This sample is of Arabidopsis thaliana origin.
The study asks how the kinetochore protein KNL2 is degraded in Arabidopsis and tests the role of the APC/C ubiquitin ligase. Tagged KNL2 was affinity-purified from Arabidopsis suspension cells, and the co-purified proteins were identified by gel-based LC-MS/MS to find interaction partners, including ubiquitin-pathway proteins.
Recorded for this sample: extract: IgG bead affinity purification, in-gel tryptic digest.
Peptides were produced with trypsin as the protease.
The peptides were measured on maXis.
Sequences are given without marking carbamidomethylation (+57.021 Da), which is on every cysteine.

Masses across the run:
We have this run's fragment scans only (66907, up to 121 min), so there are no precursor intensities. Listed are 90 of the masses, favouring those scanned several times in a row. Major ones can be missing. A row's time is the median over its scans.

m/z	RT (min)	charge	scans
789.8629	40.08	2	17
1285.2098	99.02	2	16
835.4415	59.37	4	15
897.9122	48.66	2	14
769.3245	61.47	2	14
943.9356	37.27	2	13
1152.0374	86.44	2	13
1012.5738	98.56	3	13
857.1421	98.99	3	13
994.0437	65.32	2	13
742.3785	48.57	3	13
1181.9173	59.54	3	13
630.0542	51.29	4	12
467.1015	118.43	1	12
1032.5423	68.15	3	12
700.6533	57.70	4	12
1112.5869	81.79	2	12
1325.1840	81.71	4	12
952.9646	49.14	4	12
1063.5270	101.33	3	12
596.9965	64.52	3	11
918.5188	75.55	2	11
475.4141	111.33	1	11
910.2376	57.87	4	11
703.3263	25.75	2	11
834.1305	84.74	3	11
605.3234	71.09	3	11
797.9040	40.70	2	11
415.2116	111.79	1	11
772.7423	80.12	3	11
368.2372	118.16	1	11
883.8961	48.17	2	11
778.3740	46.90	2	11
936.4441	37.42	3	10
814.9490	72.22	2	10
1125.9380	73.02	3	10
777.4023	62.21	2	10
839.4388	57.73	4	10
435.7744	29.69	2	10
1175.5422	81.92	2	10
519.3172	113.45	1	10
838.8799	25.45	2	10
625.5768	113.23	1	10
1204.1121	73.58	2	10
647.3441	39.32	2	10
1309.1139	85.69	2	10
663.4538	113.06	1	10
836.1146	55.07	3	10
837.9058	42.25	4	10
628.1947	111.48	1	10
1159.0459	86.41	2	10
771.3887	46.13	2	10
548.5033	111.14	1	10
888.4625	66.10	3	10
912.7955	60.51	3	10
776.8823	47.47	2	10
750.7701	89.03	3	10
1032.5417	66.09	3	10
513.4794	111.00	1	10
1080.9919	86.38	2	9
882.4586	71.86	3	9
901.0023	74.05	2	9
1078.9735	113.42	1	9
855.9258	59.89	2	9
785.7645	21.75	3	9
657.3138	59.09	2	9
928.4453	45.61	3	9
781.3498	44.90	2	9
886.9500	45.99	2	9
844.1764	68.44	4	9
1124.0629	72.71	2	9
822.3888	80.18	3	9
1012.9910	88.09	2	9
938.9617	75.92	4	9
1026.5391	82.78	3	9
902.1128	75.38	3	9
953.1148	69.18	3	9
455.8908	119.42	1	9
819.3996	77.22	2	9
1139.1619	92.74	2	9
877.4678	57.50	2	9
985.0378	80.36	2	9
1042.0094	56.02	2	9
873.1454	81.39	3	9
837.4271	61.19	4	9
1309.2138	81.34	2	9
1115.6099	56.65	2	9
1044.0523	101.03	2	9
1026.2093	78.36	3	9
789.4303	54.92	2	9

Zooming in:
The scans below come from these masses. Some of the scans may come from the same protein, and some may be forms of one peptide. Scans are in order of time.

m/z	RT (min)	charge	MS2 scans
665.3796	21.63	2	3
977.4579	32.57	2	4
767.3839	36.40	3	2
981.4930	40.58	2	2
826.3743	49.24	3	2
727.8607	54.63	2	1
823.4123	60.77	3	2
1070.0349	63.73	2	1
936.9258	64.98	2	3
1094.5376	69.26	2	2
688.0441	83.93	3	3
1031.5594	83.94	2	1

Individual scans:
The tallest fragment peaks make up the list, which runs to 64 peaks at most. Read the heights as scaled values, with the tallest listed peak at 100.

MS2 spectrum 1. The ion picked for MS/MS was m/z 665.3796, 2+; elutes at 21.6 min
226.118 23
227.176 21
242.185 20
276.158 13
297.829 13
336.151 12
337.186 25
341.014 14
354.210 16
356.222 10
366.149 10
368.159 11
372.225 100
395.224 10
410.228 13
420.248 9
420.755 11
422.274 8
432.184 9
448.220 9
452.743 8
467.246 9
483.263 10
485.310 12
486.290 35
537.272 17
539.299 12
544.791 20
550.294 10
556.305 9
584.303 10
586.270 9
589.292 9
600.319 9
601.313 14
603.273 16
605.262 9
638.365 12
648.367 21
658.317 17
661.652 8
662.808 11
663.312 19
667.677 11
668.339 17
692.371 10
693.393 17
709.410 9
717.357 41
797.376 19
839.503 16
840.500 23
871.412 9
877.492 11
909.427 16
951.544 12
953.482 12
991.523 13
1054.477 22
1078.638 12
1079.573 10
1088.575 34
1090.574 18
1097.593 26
Assignment: LKPNTQYIPQK
Match confidence: secure, 99%
Protein: Mitogen-activated protein kinase 16 (MPK16, Q8W4J2)
What each peak is: y3 = 372.225, y4 = 485.310, y5 = 648.367, y8 = 991.523, y9 = 1088.575, y9++ = 544.791, b2 = 242.185, internal-PNTQYI = 717.357

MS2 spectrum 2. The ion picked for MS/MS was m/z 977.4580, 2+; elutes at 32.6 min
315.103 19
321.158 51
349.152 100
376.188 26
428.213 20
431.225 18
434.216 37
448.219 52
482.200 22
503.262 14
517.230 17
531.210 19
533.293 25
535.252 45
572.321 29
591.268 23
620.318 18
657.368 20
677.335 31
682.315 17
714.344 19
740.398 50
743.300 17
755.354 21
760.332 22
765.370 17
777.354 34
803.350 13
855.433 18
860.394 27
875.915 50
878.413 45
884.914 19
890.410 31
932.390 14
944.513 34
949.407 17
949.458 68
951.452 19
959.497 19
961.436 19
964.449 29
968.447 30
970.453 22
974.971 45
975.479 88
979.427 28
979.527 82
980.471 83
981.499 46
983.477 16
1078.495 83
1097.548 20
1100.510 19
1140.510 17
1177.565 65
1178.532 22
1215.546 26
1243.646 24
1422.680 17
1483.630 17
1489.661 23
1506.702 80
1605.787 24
Assignment: NAYVSNQVEANSGSVGMAR
Match confidence: secure, 99%
Protein: Chromo domain-containing protein LHP1 (LHP1, Q946J8)
What each peak is: y4 = 434.216, y5 = 533.293, y6 = 620.318, y7 = 677.335, y9 = 878.413, y10 = 949.458, y11 = 1078.495, y12 = 1177.565, y15 = 1506.702, y16 = 1605.787, y17++ = 884.914, b3 = 349.152, b4 = 448.219, b5 = 535.252, b7 = 777.354, y9-H2O = 860.394, y15-NH3 = 1489.661, y17-H2O++ = 875.915, b7-NH3 = 760.332, a3 = 321.158, precursor-H2O++ = 968.447, internal-QVEA = 428.213

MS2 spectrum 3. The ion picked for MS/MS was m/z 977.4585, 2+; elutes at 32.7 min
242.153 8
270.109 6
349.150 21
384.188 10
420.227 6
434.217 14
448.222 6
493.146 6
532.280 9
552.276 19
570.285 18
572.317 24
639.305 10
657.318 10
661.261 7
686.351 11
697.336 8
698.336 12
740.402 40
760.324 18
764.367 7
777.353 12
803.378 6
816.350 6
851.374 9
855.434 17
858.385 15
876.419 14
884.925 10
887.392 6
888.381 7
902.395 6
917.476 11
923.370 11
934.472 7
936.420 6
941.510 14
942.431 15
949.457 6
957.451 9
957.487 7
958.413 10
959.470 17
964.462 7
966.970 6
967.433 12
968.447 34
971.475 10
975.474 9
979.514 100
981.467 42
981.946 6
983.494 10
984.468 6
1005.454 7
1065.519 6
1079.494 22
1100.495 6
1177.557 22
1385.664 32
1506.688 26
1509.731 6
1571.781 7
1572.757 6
The same precursor as scan 2 and at about the same time. Shared peaks include that scan's b3, b4, b7, y4, y10, y12, y15 and y17++.
Assignment: NAYVSNQVEANSGSVGMAR
Match confidence: probable, 90%
Protein: Chromo domain-containing protein LHP1 (LHP1, Q946J8)
What each peak is: y4 = 434.217, y8 = 764.367, y10 = 949.457, y12 = 1177.557, y15 = 1506.688, y16++ = 803.378, y17++ = 884.925, b3 = 349.150, b4 = 448.222, b7 = 777.353, b8 = 876.419, b9 = 1005.454, b7-NH3 = 760.324, precursor-H2O++ = 968.447

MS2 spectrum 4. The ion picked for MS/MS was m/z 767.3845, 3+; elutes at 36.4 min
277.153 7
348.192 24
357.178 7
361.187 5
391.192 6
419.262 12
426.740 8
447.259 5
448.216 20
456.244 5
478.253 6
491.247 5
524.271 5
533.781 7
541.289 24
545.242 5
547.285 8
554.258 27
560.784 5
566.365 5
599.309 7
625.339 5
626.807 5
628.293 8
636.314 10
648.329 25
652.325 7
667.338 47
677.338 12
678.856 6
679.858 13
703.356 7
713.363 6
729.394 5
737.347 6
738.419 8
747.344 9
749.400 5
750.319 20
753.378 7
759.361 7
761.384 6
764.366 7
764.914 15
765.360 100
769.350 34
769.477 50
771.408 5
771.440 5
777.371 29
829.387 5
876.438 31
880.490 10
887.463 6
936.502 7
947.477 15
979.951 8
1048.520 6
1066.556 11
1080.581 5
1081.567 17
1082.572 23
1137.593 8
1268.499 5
Assignment: KPQVLNEAGEADTAVETVGESR
Match confidence: secure, 99%
Protein: a variant or close relative of Chromo domain-containing protein LHP1 (LHP1, Q946J8)
What each peak is: y3 = 391.192, y4 = 448.216, y5 = 547.285, y6 = 648.329, y7 = 777.371, y8 = 876.438, y9 = 947.477, y10 = 1048.520, b5 = 566.365, b8 = 880.490, b10 = 1066.556, b10++ = 533.781, b11 = 1137.593, b12++ = 626.807, b13++ = 677.338, y7-H2O = 759.361, y15-H2O++ = 737.347, b11-NH3++ = 560.784, b15-H2O++ = 753.378, precursor-H2O+++ = 761.384, internal-LNE = 357.178, internal-VLNE = 456.244

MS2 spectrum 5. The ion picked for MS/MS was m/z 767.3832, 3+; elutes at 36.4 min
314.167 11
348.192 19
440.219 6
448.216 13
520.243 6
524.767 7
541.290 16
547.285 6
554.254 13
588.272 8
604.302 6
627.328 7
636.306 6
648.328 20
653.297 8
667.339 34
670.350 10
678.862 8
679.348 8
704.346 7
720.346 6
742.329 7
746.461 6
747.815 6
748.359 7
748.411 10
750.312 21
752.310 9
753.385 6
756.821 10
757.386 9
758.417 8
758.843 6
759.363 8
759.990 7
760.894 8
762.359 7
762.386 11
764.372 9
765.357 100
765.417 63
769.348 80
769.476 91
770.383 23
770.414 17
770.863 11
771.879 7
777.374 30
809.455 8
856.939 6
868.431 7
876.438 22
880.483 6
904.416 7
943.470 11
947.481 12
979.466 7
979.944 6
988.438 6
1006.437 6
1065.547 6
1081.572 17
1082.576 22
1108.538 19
The same precursor as scan 4 and at about the same time. Recurring here: scan 4's b8, y4, y5, y6, y7, y8 and y9.
Assignment: KPQVLNEAGEADTAVETVGESR
Match confidence: probable, 90%
Protein: a variant or close relative of Chromo domain-containing protein LHP1 (LHP1, Q946J8)
What each peak is: y4 = 448.216, y5 = 547.285, y6 = 648.328, y7 = 777.374, y8 = 876.438, y9 = 947.481, y10++ = 524.767, b7 = 809.455, b8 = 880.483, b15++ = 762.386, y7-H2O = 759.363, b14-NH3++ = 704.346, b15-H2O++ = 753.385, b17-H2O++ = 868.431

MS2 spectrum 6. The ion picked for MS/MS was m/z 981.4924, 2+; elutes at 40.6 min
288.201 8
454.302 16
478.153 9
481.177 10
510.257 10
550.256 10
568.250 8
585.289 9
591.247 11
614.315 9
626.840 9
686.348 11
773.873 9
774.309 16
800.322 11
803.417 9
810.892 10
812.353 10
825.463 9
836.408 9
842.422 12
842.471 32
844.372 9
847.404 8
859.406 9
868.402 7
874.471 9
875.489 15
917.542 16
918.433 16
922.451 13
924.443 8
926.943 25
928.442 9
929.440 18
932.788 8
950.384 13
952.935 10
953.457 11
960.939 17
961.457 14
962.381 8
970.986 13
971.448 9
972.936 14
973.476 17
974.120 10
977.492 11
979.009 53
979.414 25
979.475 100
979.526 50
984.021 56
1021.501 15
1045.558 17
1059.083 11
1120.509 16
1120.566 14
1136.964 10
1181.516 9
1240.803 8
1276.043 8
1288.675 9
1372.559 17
Assignment: LIDNEKEYDPTLNELR
Match confidence: probable, 90%
Protein: Chromo domain-containing protein LHP1 (LHP1, Q946J8)
What each peak is: y2 = 288.201, y7 = 842.471, y9 = 1120.566, y13++ = 810.892, y14++ = 868.402, b5 = 585.289, b7 = 842.422, b9 = 1120.509, y14-H2O++ = 859.406, b5-NH3 = 568.250

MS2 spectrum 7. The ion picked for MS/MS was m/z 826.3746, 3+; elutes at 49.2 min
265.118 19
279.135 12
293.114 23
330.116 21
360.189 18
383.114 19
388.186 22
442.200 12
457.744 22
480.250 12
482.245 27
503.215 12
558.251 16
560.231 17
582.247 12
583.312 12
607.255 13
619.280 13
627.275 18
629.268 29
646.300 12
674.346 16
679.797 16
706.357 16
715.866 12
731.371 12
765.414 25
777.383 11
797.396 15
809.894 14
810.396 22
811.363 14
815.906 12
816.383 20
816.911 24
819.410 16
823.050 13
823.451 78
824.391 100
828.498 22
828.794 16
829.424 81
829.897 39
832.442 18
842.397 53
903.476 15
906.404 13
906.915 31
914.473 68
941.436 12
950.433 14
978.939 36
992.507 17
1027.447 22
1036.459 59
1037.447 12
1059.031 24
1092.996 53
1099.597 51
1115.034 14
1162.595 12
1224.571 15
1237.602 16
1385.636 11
Assignment: EYLDGSEPTNFM(ox)YPSAVEHFK
Match confidence: probable, 90%
Protein: Mitogen-activated protein kinase 16 (MPK16, Q8W4J2)
What each peak is: y8 = 914.473, y8++ = 457.744, y10 = 1224.571, y14++ = 842.397, y15++ = 906.915, y16++ = 950.433, y17++ = 978.939, y18++ = 1036.459, y19++ = 1092.996, b2 = 293.114, y14-CH4SO++ = 810.396, y16-H2O++ = 941.436, y18-H2O++ = 1027.447, b3-H2O = 388.186, b4-H2O = 503.215, b5-H2O = 560.231, a2 = 265.118, internal-PTNFM(ox) = 607.255

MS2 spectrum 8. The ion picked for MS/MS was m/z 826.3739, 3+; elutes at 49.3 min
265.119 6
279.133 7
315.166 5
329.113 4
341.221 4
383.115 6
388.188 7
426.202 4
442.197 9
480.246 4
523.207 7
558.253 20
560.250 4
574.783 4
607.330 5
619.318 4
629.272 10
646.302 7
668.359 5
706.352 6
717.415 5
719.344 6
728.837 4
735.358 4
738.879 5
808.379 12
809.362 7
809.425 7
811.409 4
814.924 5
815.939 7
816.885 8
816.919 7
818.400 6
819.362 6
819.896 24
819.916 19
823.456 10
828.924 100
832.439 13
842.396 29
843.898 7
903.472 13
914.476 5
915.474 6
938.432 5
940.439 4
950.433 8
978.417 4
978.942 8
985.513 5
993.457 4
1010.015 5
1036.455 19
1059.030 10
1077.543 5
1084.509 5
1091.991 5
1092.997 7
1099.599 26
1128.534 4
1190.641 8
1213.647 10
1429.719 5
Same precursor as scan 7 and at about the same time. Recurring here: that scan's y8, y14++, y16++, y17++, y18++ and y19++.
Assignment: EYLDGSEPTNFM(ox)YPSAVEHFK
Match confidence: probable, 90%
Protein: Mitogen-activated protein kinase 16 (MPK16, Q8W4J2)
What each peak is: y8 = 914.476, y9 = 1077.543, y14++ = 842.396, y16++ = 950.433, y17++ = 978.942, y18++ = 1036.455, y19++ = 1092.997, b3-H2O = 388.188, a2 = 265.119

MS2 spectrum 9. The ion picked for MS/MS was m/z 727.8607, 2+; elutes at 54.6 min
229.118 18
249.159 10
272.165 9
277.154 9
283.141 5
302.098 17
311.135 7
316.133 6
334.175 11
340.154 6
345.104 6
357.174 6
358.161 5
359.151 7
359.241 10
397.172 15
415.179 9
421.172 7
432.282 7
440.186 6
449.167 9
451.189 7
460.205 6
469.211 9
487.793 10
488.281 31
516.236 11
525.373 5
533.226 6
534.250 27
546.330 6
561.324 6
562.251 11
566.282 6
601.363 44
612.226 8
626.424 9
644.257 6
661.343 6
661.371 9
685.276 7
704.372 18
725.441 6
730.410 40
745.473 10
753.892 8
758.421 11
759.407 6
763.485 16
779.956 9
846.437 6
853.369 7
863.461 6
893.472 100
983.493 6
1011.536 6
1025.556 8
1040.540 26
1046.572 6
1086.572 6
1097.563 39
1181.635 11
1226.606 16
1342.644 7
Assignment: LDEGFYEIEAIR
Match confidence: secure, 99%
Protein: Chromo domain-containing protein LHP1 (LHP1, Q946J8)
What each peak is: y3 = 359.241, y4 = 488.281, y5 = 601.363, y6 = 730.410, y7 = 893.472, y8 = 1040.540, y9 = 1097.563, y10 = 1226.606, b2 = 229.118, b3 = 358.161, b4 = 415.179, b5 = 562.251, b3-H2O = 340.154, b4-H2O = 397.172, internal-DEG = 302.098, internal-DEGF = 449.167

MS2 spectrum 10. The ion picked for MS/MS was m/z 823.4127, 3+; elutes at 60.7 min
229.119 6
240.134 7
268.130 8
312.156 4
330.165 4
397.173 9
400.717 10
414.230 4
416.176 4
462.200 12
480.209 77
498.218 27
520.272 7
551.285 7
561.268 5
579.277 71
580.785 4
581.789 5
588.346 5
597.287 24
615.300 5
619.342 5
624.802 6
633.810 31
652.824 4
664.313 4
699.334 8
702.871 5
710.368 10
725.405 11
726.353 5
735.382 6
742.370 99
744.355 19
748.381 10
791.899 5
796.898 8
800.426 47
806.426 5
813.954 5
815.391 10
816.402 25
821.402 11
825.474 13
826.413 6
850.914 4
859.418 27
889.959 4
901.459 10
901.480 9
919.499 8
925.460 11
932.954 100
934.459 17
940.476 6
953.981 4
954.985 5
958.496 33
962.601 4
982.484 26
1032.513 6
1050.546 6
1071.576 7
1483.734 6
Assignment: NVVHQLDLMTDMLGTPSAEAIGR
Match confidence: probable, 90%
Protein: Mitogen-activated protein kinase 16 (MPK16, Q8W4J2)
What each peak is: y8 = 800.426, y8++ = 400.717, y9 = 901.480, y10 = 958.496, y11 = 1071.576, b7 = 806.426, b8 = 919.499, b9 = 1050.546, b11++ = 633.810, b12++ = 699.334, y10-H2O = 940.476, b11-H2O++ = 624.802

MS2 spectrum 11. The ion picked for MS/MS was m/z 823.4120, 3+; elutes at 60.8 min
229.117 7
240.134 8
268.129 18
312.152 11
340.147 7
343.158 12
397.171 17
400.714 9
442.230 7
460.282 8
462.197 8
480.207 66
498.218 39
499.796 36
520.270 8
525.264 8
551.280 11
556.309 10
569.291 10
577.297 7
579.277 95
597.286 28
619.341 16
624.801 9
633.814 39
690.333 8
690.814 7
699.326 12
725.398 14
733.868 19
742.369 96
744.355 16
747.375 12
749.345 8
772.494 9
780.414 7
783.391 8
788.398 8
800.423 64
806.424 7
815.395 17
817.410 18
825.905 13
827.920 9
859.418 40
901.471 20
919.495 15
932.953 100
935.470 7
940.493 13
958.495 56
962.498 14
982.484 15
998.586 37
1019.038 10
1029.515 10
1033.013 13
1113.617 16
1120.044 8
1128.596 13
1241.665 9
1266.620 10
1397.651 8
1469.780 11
Same precursor as scan 10 and at about the same time. Recurring here: that scan's b7, b8, b11++, b12++, y8, y8++, y9 and y10.
Assignment: NVVHQLDLMTDMLGTPSAEAIGR
Match confidence: probable, 90%
Protein: Mitogen-activated protein kinase 16 (MPK16, Q8W4J2)
What each peak is: y8 = 800.423, y8++ = 400.714, y9 = 901.471, y10 = 958.495, b7 = 806.424, b8 = 919.495, b11 = 1266.620, b11++ = 633.814, b12 = 1397.651, b12++ = 699.326, y8-NH3 = 783.391, y9-H2O++ = 442.230, y10-H2O = 940.493, b7-H2O = 788.398, b11-H2O++ = 624.801, b12-H2O++ = 690.333, b12-NH3++ = 690.814, b15-H2O++ = 825.905, precursor-H2O+++ = 817.410, internal-GTPS = 343.158, internal-PSAEAI = 569.291
Probable co-eluting peptide: IVETIKEEGIELDPELQSILAK [z=3] - y7 = 772.494, y9 = 998.586, y10 = 1113.617, b11 = 1241.665

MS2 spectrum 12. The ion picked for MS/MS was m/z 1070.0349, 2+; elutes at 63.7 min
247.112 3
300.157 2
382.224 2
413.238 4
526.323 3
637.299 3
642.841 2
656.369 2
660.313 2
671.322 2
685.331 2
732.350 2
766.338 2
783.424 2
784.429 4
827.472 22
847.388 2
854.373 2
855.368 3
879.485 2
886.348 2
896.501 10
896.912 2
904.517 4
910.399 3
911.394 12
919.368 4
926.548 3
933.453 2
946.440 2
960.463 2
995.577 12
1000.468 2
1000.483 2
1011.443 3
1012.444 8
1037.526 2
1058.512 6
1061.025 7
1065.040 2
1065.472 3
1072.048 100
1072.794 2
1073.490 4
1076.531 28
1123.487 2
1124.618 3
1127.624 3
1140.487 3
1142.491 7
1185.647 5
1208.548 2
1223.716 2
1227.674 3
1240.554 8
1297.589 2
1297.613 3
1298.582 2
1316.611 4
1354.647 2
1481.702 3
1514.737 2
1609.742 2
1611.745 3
Assignment: unknown

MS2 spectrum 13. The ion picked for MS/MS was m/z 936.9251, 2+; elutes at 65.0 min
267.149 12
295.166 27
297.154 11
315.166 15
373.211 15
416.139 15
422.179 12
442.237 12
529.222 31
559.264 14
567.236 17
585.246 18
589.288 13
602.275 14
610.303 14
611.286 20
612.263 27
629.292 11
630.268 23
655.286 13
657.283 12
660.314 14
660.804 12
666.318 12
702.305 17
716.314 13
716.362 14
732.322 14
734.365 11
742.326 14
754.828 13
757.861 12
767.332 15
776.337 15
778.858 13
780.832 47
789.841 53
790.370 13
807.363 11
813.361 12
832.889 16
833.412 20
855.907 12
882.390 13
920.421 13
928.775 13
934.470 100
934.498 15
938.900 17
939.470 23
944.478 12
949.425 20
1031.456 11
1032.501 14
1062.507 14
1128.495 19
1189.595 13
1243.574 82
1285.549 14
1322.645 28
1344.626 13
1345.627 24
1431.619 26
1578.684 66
Assignment: ANDDLTPEHYQFFLY
Match confidence: favoured, 75%
Other candidates: none of these (outside chance, 25%)
Protein: Mitogen-activated protein kinase 16 (MPK16, Q8W4J2) (or a close relative), if the peptide is right
What each peak is: y2 = 295.166, y3 = 442.237, y9 = 1243.574, y10 = 1344.626, b4 = 416.139, b5 = 529.222, b6 = 630.268, b12 = 1431.619, b12++ = 716.314, b13 = 1578.684, b13++ = 789.841, y8-H2O = 1128.495, b6-H2O = 612.263, b13-H2O++ = 780.832, a6 = 602.275, internal-PEHYQ = 655.286

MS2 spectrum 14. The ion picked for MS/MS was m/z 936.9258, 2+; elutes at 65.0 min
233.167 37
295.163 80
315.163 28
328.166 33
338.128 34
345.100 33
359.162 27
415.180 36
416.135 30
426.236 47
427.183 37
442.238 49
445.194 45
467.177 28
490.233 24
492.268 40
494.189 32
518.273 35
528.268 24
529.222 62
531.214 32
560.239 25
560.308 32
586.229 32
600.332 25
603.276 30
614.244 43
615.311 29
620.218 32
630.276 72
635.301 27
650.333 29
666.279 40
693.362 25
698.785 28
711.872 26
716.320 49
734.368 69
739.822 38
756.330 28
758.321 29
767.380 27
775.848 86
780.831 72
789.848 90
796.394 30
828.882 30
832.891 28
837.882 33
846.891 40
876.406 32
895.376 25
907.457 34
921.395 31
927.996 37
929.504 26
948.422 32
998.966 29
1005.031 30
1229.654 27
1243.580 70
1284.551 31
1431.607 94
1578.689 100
Assignment: ANDDLTPEHYQFFLY
Match confidence: favoured, 70%
Other candidates: none of these (outside chance, 30%)
Protein: Mitogen-activated protein kinase 16 (MPK16, Q8W4J2) (or a close relative), if the peptide is right
What each peak is: y2 = 295.163, y3 = 442.238, y9 = 1243.580, b4 = 416.135, b5 = 529.222, b6 = 630.276, b11 = 1284.551, b12 = 1431.607, b12++ = 716.320, b13 = 1578.689, b13++ = 789.848, b13-H2O++ = 780.831, b14-NH3++ = 837.882, internal-DDLT = 445.194

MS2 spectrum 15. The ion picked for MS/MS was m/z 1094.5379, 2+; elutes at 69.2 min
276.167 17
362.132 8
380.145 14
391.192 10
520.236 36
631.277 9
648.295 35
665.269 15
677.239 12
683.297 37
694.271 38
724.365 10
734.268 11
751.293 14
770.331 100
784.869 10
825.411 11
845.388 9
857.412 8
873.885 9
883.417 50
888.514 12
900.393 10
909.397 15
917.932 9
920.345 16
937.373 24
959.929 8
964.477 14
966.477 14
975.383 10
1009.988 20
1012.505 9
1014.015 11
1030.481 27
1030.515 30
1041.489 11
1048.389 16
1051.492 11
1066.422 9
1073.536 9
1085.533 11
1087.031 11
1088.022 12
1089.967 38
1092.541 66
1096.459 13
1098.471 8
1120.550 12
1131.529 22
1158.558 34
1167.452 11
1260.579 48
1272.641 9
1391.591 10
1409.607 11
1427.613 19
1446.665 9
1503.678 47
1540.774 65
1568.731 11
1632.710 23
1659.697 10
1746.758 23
Assignment: VAFNDTPTAIFWTDYVATR
Match confidence: probable, 90%
Protein: Mitogen-activated protein kinase 16 (MPK16, Q8W4J2)
What each peak is: y2 = 276.167, y6 = 724.365, y7 = 825.411, y9 = 1158.558, y13 = 1540.774, b6 = 648.295, b10 = 1030.515, b6-NH3 = 631.277, b9-NH3 = 900.393, b10-H2O = 1012.505, precursor-H2O++ = 1085.533

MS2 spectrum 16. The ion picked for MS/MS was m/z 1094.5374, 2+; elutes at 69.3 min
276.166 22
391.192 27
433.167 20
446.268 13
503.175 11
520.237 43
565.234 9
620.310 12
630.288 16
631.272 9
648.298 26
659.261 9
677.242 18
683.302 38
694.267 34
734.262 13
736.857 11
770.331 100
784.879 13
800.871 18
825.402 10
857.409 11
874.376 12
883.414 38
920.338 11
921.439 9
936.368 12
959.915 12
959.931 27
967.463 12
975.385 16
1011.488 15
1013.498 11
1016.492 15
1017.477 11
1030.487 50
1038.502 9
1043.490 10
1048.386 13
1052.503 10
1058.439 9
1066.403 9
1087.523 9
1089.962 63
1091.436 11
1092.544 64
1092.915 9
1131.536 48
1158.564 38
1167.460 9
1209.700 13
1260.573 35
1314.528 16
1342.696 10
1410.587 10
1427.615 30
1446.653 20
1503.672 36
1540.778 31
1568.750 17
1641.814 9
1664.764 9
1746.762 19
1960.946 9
The same precursor as scan 15 and at about the same time. Recurring here: scan 15's b6, y2, y7, y9 and y13.
Assignment: VAFNDTPTAIFWTDYVATR
Match confidence: probable, 90%
Protein: Mitogen-activated protein kinase 16 (MPK16, Q8W4J2)
What each peak is: y2 = 276.166, y4 = 446.268, y7 = 825.402, y8 = 1011.488, y9 = 1158.564, y11 = 1342.696, y13 = 1540.778, y14 = 1641.814, b6 = 648.298, b6-H2O = 630.288, b6-NH3 = 631.272, b10-NH3 = 1013.498

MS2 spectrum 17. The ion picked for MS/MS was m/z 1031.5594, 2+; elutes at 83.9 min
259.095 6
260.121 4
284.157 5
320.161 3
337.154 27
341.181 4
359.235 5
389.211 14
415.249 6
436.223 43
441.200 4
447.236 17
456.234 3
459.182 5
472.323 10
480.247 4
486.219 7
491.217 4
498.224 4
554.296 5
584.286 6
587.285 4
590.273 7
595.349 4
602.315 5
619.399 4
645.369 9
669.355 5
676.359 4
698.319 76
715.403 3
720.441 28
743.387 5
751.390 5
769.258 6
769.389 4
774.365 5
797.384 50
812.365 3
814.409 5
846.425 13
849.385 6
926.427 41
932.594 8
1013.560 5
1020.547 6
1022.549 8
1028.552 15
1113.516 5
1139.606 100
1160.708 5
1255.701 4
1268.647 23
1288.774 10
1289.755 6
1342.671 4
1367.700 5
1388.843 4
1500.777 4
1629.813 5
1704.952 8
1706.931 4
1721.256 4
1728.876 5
Assignment: TASVSDNVQEVLVTFLALR
Match confidence: favoured, 70%
Other candidates: none of these (outside chance, 30%)
Protein: Chromo domain-containing protein LHP1 (LHP1, Q946J8), if the peptide is right
What each peak is: y3 = 359.235, y4 = 472.323, y5 = 619.399, y6 = 720.441, y8 = 932.594, y10 = 1160.708, y11 = 1288.774, b3 = 260.121, b8 = 774.365, b13 = 1342.671, b4-H2O = 341.181, b11-NH3 = 1113.516, precursor-H2O++ = 1022.549

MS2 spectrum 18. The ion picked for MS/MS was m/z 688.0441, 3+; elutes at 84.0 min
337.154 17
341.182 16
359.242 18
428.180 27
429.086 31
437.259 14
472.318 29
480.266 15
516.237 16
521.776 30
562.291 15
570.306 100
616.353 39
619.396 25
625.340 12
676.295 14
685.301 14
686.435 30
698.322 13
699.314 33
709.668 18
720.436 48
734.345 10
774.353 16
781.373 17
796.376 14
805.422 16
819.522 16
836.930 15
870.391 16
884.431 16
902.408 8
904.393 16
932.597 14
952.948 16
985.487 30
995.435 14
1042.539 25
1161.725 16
Assignment: TASVSDNVQEVLVTFLALR
Match confidence: probable, 90%
Protein: Chromo domain-containing protein LHP1 (LHP1, Q946J8)
What each peak is: y3 = 359.242, y4 = 472.318, y5 = 619.396, y6 = 720.436, y7 = 819.522, y8 = 932.597, b8 = 774.353, b9 = 902.408, b4-H2O = 341.182

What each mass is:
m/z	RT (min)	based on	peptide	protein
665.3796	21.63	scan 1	LKPNTQYIPQK	MPK16
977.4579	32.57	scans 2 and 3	NAYVSNQVEANSGSVGMAR	LHP1
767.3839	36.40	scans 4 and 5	KPQVLNEAGEADTAVETVGESR	a variant or close relative of LHP1
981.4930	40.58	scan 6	LIDNEKEYDPTLNELR	LHP1
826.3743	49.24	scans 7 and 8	EYLDGSEPTNFM(ox)YPSAVEHFK	MPK16
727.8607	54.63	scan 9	LDEGFYEIEAIR	LHP1
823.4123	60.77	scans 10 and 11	NVVHQLDLMTDMLGTPSAEAIGR	MPK16
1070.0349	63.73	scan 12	no label	-
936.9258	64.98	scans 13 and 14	ANDDLTPEHYQFFLY (uncertain)	MPK16 (or a close relative), if the peptide is right
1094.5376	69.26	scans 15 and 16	VAFNDTPTAIFWTDYVATR	MPK16
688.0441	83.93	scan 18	TASVSDNVQEVLVTFLALR	LHP1
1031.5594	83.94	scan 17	TASVSDNVQEVLVTFLALR (uncertain)	LHP1, if the peptide is right

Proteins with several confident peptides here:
- Scans 1, 7, 8, 10, 11, 15 and 16: 4 peptides of Mitogen-activated protein kinase 16 (MPK16, Q8W4J2). These scans cover residues 175-193, 235-257, 366-386 and 544-554 of its 567 residues. Scans 13 and 14 may belong here too.
- Scans 2, 3, 4, 5, 6, 9 and 18: 5 peptides of Chromo domain-containing protein LHP1 (LHP1, Q946J8) or of its close relatives. Scan 17 may belong here too.